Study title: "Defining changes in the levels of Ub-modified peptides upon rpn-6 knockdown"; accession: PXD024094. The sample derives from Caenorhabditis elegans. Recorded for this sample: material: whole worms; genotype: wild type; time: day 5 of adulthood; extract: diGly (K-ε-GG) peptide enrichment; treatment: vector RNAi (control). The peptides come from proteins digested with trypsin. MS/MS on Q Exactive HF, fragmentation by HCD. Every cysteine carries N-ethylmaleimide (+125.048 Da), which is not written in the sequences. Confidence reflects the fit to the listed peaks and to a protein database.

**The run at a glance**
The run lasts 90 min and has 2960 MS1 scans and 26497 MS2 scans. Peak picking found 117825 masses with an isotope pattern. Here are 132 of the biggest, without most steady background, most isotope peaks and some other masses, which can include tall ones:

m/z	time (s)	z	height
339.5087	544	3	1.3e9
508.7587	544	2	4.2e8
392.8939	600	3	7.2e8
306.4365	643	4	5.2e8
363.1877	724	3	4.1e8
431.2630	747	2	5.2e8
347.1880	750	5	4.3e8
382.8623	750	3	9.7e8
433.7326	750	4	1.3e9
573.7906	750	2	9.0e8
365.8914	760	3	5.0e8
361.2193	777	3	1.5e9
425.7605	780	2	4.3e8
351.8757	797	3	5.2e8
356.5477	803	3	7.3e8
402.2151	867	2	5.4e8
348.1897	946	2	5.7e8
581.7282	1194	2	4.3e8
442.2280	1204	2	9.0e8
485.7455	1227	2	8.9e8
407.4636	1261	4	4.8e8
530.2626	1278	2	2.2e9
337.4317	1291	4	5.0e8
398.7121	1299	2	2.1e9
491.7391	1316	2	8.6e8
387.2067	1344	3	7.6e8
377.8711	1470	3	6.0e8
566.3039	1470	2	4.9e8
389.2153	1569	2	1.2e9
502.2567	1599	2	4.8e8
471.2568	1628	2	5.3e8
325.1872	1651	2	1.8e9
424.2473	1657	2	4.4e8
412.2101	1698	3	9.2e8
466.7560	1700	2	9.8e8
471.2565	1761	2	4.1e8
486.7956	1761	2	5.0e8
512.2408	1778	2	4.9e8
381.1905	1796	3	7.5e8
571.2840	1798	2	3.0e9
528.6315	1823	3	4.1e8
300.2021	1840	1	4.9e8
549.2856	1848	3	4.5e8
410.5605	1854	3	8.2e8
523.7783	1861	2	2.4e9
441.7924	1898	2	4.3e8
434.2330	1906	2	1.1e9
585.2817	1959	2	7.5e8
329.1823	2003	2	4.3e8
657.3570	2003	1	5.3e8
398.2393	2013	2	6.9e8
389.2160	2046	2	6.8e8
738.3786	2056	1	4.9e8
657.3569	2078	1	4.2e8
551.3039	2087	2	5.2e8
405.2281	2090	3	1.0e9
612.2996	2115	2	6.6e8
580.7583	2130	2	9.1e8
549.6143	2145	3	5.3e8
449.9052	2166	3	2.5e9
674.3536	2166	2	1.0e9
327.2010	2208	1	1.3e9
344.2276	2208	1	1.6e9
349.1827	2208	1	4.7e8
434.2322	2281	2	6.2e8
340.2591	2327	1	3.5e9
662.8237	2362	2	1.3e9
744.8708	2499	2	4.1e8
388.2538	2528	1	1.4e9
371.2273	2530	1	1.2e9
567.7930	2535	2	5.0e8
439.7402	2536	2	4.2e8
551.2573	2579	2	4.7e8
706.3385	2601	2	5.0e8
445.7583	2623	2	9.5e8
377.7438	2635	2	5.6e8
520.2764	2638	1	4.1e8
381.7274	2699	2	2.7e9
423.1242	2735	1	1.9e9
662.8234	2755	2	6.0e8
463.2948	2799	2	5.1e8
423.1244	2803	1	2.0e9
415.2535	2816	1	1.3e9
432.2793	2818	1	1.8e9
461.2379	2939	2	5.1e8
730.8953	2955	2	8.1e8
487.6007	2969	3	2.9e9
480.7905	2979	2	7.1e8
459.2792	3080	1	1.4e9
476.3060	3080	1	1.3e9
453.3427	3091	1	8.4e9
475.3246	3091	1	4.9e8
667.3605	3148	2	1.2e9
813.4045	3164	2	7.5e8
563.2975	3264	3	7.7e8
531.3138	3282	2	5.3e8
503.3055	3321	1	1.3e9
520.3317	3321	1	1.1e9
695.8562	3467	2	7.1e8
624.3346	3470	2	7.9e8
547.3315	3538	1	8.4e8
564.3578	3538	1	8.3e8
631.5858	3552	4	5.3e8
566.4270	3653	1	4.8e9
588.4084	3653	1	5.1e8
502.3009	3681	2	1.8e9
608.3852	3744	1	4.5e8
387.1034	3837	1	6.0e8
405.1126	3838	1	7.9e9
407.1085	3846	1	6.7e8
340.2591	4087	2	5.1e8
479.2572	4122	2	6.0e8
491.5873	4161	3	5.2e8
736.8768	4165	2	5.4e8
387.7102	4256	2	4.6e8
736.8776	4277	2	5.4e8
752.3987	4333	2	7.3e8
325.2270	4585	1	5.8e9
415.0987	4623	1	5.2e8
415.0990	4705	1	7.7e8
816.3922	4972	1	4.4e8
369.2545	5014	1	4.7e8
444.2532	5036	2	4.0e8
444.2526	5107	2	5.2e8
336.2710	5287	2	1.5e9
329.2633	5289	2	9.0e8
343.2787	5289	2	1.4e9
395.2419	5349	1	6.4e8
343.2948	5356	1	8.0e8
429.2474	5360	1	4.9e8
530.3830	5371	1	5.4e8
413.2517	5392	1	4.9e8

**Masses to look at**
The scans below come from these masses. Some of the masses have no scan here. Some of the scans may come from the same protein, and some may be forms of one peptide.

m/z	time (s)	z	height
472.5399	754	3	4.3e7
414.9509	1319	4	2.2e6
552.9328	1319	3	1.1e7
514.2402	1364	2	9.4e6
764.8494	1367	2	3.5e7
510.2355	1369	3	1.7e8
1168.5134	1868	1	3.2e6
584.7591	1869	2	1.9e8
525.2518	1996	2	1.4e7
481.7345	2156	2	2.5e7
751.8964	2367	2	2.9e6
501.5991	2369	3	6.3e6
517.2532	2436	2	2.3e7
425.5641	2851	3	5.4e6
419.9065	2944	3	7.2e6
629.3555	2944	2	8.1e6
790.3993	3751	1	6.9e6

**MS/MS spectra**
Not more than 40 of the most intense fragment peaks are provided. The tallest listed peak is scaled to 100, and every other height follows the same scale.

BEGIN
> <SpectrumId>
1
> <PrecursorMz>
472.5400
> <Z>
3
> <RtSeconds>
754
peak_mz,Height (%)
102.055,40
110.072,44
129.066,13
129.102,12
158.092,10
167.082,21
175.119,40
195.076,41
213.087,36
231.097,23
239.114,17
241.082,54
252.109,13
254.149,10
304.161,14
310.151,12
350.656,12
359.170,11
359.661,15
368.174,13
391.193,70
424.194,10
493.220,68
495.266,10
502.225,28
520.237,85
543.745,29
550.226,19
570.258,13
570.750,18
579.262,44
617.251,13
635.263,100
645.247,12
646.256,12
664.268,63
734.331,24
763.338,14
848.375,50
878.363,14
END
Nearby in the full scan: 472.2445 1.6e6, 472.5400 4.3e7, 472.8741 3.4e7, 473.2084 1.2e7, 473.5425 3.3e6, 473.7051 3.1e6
Best hit: EEATHNVDESER, 99%
Protein: Tropomyosin isoforms a/b/d/f (lev-11, Q22866)
Marked peaks: 102.055 = a1, 110.072 = imm. H, 158.092 = y1-NH3, 175.119 = y1, 231.097 = a2, 239.114 = int TH, 241.082 = b2-H2O, 252.109 = y4-NH3^2, 304.161 = y2, 310.151 = int ATH, 391.193 = y3, 424.194 = int ATHN, 493.220 = y8^2, 502.225 = y4-H2O, 520.237 = y4, 543.745 = y9^2, 550.226 = b5-H2O, 570.258 = y10-H2O^2, 570.750 = y10-NH3^2, 579.262 = y10^2, 617.251 = y5-H2O, 635.263 = y5, 664.268 = b6-H2O, 734.331 = y6, 763.338 = b7-H2O, 848.375 = y7, 878.363 = b8-H2O

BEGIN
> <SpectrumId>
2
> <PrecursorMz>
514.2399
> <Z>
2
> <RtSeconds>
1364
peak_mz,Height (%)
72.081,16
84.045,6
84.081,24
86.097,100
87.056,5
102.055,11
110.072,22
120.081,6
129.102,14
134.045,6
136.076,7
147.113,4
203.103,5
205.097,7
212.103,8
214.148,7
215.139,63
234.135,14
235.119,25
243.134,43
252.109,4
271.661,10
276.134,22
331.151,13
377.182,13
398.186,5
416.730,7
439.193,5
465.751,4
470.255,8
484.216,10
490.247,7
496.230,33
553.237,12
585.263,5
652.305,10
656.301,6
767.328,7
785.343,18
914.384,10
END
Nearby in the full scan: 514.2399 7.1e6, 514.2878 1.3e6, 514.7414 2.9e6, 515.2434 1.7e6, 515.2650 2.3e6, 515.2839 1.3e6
Best hit: LEEATHNVD, 99%
Protein: Tropomyosin isoforms a/b/d/f (lev-11, Q22866)
Marked peaks: 72.081 = imm. V, 84.045 = imm. E-H2O, 86.097 = imm. L/I, 87.056 = imm. N, 102.055 = imm. E, 110.072 = imm. H, 134.045 = y1, 215.139 = a2, 243.134 = b2, 252.109 = int HN, 398.186 = b7^2, 439.193 = int EATH, 484.216 = y4, 585.263 = y5, 656.301 = y6, 767.328 = y7-H2O, 785.343 = y7, 914.384 = y8

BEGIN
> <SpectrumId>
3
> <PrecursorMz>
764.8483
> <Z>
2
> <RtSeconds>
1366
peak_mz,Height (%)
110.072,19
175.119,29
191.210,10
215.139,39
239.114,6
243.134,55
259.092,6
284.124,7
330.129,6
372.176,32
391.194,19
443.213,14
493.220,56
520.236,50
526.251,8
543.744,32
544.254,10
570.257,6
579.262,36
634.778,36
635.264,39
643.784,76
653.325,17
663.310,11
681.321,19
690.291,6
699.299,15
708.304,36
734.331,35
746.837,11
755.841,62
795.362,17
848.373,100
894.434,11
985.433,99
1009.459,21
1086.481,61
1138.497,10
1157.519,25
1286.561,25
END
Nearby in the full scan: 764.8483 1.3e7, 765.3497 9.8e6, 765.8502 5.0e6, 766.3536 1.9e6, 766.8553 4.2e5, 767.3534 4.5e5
Compared with scan 1, this peptide measures about 113.08 Da heavier. Shared peaks include scan 1's y3, y4, y5, y6, y7, y8^2, y9^2 and y10^2.
Best hit: LEEATHNVDESER, 99%
Protein: Tropomyosin isoforms a/b/d/f (lev-11, Q22866)
Marked peaks: 110.072 = imm. H, 175.119 = y1, 215.139 = a2, 239.114 = int TH, 243.134 = b2, 259.092 = int EE, 330.129 = int EEA, 372.176 = b3, 391.194 = y3, 443.213 = b4, 493.220 = y8^2, 520.236 = y4, 526.251 = b5-H2O, 543.744 = y9^2, 570.257 = y10-H2O^2, 579.262 = y10^2, 634.778 = y11-H2O^2, 635.264 = y5, 643.784 = y11^2, 653.325 = a6, 663.310 = b6-H2O, 681.321 = b6, 699.299 = y12-H2O^2, 708.304 = y12^2, 734.331 = y6, 755.841 = prec-H2O^2, 795.362 = b7, 848.373 = y7, 894.434 = b8, 985.433 = y8, 1009.459 = b9, 1086.481 = y9, 1138.497 = b10, 1157.519 = y10, 1286.561 = y11

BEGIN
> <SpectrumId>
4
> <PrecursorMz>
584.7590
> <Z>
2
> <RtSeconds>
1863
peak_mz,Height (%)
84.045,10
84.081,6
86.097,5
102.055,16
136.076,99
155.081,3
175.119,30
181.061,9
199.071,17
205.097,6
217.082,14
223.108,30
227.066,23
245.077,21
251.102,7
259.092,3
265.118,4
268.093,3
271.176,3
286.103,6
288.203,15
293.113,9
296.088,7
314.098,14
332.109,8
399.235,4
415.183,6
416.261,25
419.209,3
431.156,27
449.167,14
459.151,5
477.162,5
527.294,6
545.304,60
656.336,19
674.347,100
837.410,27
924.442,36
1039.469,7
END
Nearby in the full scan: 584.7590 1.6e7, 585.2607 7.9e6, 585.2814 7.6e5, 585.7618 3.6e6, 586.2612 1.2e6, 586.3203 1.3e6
Best hit: EDSYEEQIR, 99%
Protein: Tropomyosin isoforms a/b/d/f (lev-11, Q22866)
Marked peaks: 84.045 = imm. E-H2O, 86.097 = imm. L/I, 102.055 = a1, 136.076 = imm. Y, 175.119 = y1, 217.082 = a2, 223.108 = int SY-CO, 227.066 = b2-H2O, 245.077 = b2, 251.102 = int SY, 259.092 = int EE, 265.118 = int YE-CO, 271.176 = y2-NH3, 288.203 = y2, 293.113 = int YE, 314.098 = b3-H2O, 332.109 = b3, 399.235 = y3-NH3, 416.261 = y3, 419.209 = y6^2, 477.162 = b4-H2O, 527.294 = y4-H2O, 545.304 = y4, 656.336 = y5-H2O, 674.347 = y5, 837.410 = y6, 924.442 = y7, 1039.469 = y8

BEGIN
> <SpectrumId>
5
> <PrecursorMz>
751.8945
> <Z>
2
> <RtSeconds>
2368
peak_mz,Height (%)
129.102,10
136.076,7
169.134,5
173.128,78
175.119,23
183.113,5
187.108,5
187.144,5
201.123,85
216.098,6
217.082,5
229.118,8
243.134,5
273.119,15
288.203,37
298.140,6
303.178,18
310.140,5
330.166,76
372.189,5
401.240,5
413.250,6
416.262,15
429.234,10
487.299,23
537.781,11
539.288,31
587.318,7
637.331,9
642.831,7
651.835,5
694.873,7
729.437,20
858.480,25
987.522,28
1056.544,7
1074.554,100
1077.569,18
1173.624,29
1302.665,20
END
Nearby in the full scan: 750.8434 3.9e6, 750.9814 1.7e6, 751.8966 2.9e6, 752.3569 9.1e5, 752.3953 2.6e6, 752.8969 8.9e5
Best hit: SLEVSEEK(gg)ALQR, 99%
Protein: Tropomyosin isoforms a/b/d/f (lev-11, Q22866)
Marked peaks: 173.128 = a2, 175.119 = y1, 183.113 = b2-H2O, 187.108 = int VS, 201.123 = b2, 217.082 = int SE, 229.118 = int EV, 243.134 = int LE, 303.178 = y2, 330.166 = b3, 372.189 = int EK(gg), 401.240 = a4, 416.262 = y3, 429.234 = b4, 487.299 = y4, 537.781 = y8^2, 587.318 = y9^2, 642.831 = y10-H2O^2, 651.835 = y10^2, 729.437 = y5, 858.480 = y6, 987.522 = y7, 1056.544 = y8-H2O, 1074.554 = y8, 1173.624 = y9, 1302.665 = y10

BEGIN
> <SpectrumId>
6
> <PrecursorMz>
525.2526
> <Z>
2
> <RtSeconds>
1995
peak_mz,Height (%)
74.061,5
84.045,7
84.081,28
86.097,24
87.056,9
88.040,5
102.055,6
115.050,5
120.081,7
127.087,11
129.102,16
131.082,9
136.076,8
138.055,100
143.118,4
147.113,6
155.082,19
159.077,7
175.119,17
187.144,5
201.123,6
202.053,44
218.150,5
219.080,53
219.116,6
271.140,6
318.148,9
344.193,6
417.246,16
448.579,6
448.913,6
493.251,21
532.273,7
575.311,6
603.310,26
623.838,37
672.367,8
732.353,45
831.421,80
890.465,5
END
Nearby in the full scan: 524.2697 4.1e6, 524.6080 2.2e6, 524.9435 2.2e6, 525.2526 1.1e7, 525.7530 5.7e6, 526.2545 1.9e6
Best hit: AM(ox)VEADLER, 99%
Protein: Tropomyosin isoforms a/b/d/f (lev-11, Q22866)
Marked peaks: 84.045 = imm. E-H2O, 86.097 = imm. L/I, 88.040 = imm. D, 102.055 = imm. E, 155.082 = b2-CH4SO, 175.119 = y1, 219.080 = b2, 318.148 = b3, 417.246 = y3, 493.251 = prec-CH4SO^2, 532.273 = y4, 603.310 = y5, 732.353 = y6, 831.421 = y7

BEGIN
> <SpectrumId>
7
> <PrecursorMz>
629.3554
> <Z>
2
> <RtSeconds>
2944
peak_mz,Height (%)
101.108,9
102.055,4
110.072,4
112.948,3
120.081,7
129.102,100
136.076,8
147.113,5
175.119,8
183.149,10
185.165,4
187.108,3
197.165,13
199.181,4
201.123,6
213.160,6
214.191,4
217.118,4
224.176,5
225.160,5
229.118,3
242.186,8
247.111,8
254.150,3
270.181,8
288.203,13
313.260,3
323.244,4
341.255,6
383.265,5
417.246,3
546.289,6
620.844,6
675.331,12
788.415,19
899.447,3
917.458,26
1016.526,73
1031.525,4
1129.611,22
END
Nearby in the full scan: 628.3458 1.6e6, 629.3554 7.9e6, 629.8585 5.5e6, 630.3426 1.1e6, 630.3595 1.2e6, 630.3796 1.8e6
Best hit: KIVELEEELR, 99%
Protein: Tropomyosin isoforms a/b/d/f (lev-11, Q22866)
Marked peaks: 101.108 = a1, 102.055 = imm. E, 175.119 = y1, 185.165 = int IV-CO, 201.123 = int VE-CO, 213.160 = int IV, 214.191 = a2, 224.176 = b2-H2O, 225.160 = b2-NH3, 229.118 = int VE, 242.186 = b2, 288.203 = y2, 313.260 = a3, 323.244 = b3-H2O, 341.255 = b3, 417.246 = y3, 546.289 = y4, 620.844 = prec-NH3^2, 675.331 = y5, 788.415 = y6, 899.447 = y7-H2O, 917.458 = y7, 1016.526 = y8, 1129.611 = y9

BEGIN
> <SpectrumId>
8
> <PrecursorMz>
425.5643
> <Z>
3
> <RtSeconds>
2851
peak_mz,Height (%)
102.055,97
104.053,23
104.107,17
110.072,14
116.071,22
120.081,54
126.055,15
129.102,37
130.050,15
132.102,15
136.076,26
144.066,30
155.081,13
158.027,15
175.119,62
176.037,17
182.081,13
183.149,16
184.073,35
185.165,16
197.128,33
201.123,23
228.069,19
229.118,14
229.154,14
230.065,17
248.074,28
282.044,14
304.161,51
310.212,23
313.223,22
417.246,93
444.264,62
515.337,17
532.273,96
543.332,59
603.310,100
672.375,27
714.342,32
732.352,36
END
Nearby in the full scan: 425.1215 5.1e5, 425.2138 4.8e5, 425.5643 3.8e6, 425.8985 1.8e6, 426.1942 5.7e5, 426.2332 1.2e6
Relative to scan 6, the neutral mass is about 225.18 Da heavier. The peaks in common include that scan's y1, y3, y4, y5 and y6. Shifted by that mass: scan 6's b2 to 444.264 (b4 here), b3 to 543.332 (b5 here).
Best hit: KLAMVEADLER, 99%
Protein: Tropomyosin isoforms a/b/d/f (lev-11, Q22866)
Marked peaks: 102.055 = imm. E, 104.053 = imm. M, 175.119 = y1, 201.123 = int VE-CO, 229.118 = int VE, 304.161 = y2, 313.223 = b3, 417.246 = y3, 444.264 = b4, 515.337 = a5, 532.273 = y4, 543.332 = b5, 603.310 = y5, 672.375 = b6, 714.342 = y6-H2O, 732.352 = y6

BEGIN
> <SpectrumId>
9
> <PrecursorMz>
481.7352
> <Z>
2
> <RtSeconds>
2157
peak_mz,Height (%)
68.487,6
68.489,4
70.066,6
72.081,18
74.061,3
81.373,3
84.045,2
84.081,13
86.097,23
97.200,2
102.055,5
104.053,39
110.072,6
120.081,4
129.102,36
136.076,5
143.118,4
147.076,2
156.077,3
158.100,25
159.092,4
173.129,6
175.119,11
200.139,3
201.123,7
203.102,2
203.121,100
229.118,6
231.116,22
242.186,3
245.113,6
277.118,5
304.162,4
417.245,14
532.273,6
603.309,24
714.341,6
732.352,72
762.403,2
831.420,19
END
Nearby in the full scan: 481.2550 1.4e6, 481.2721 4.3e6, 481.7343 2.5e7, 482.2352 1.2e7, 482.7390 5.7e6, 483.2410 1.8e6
Against scan 8, the neutral mass is about 312.22 Da lighter. Shared peaks include scan 8's y1, y2, y3, y4, y5 and y6. Shifted by that mass: scan 8's b5 to 231.116 (b2 here).
Best hit: MVEADLER, 99%
Protein: Tropomyosin isoforms a/b/d/f (lev-11, Q22866)
Marked peaks: 72.081 = imm. V, 84.045 = imm. E-H2O, 86.097 = imm. L/I, 102.055 = imm. E, 104.053 = imm. M, 175.119 = y1, 201.123 = int VE-CO, 203.121 = a2, 229.118 = int VE, 231.116 = b2, 304.162 = y2, 417.245 = y3, 532.273 = y4, 603.309 = y5, 714.341 = y6-H2O, 732.352 = y6, 831.420 = y7

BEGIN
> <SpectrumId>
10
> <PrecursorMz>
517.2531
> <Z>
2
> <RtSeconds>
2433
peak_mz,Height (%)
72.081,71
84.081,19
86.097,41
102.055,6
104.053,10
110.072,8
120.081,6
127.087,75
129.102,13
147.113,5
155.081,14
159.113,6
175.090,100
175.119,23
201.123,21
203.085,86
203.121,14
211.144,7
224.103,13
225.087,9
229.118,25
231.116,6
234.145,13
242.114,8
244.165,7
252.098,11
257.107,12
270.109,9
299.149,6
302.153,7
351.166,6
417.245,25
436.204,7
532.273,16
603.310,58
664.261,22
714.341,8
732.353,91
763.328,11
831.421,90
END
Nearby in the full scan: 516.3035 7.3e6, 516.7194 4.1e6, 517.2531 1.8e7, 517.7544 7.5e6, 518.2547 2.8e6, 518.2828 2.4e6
Against scan 6, the neutral mass is about 16.00 Da lighter. The peaks in common include scan 6's y1, y3, y4, y5, y6 and y7. Shifted by that mass: scan 6's b2 to 203.085, b3 to 302.153.
Best hit: AMVEADLER, 99%
Protein: Tropomyosin isoforms a/b/d/f (lev-11, Q22866)
Marked peaks: 72.081 = imm. V, 86.097 = imm. L/I, 102.055 = imm. E, 104.053 = imm. M, 175.090 = a2, 175.119 = y1, 201.123 = int VE-CO, 203.085 = b2, 203.121 = int MV-CO, 229.118 = int VE, 231.116 = int MV, 302.153 = b3, 417.245 = y3, 532.273 = y4, 603.310 = y5, 714.341 = y6-H2O, 732.353 = y6, 831.421 = y7

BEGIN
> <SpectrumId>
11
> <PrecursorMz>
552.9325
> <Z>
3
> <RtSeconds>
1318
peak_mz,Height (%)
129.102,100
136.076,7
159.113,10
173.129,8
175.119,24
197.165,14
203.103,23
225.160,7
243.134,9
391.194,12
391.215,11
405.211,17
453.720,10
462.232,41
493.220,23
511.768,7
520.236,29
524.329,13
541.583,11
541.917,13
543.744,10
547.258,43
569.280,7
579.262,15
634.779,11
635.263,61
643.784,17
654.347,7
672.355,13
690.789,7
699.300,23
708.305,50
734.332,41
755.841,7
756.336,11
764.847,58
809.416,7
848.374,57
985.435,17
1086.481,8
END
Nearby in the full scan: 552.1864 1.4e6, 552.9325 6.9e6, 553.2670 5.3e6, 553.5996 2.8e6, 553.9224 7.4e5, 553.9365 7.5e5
Against scan 3, the neutral mass is about 128.09 Da heavier. Shared peaks include that scan's y7, y8, y8^2, y9, y9^2, y10^2, y11^2 and y12^2. Shifted by that mass: that scan's b6 to 809.416 (b7 here).
Best hit: KLEEATHNVDESER, 99%
Protein: Tropomyosin isoforms a/b/d/f (lev-11, Q22866)
Marked peaks: 175.119 = y1, 225.160 = b2-NH3, 243.134 = int LE, 391.194 = y3, 405.211 = b7^2, 453.720 = b8-NH3^2, 462.232 = b8^2, 493.220 = y8^2, 511.768 = b9^2, 520.236 = y4, 543.744 = y9^2, 547.258 = prec-NH3^3, 569.280 = b10^2, 579.262 = y10^2, 634.779 = y11-H2O^2, 635.263 = y5, 643.784 = y11^2, 654.347 = b6-H2O, 672.355 = b6, 699.300 = y12-H2O^2, 708.305 = y12^2, 734.332 = y6, 755.841 = y13-H2O^2, 756.336 = y13-NH3^2, 764.847 = y13^2, 809.416 = b7, 848.374 = y7, 985.435 = y8, 1086.481 = y9

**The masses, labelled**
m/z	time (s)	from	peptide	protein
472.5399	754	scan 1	EEATHNVDESER	lev-11
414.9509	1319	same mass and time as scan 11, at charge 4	KLEEATHNVDESER	lev-11
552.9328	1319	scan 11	KLEEATHNVDESER	lev-11
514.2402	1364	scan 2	LEEATHNVD	lev-11
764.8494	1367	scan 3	LEEATHNVDESER	lev-11
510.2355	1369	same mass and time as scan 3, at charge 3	LEEATHNVDESER	lev-11
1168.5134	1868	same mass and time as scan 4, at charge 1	EDSYEEQIR	lev-11
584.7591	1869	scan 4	EDSYEEQIR	lev-11
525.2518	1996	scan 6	AM(ox)VEADLER	lev-11
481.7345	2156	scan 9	MVEADLER	lev-11
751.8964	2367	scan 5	SLEVSEEK(gg)ALQR	lev-11
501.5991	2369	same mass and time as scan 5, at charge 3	SLEVSEEK(gg)ALQR	lev-11
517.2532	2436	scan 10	AMVEADLER	lev-11
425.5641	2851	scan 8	KLAMVEADLER	lev-11
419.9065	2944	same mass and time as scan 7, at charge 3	KIVELEEELR	lev-11
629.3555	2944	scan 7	KIVELEEELR	lev-11
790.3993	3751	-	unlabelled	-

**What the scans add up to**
- Scans 1, 2, 3, 4, 5, 6, 7, 8, 9, 10 and 11: 10 peptides of Tropomyosin isoforms a/b/d/f (lev-11, Q22866). These scans cover residues 112-125, 168-178, 189-198 and 206-226 of its 284 residues.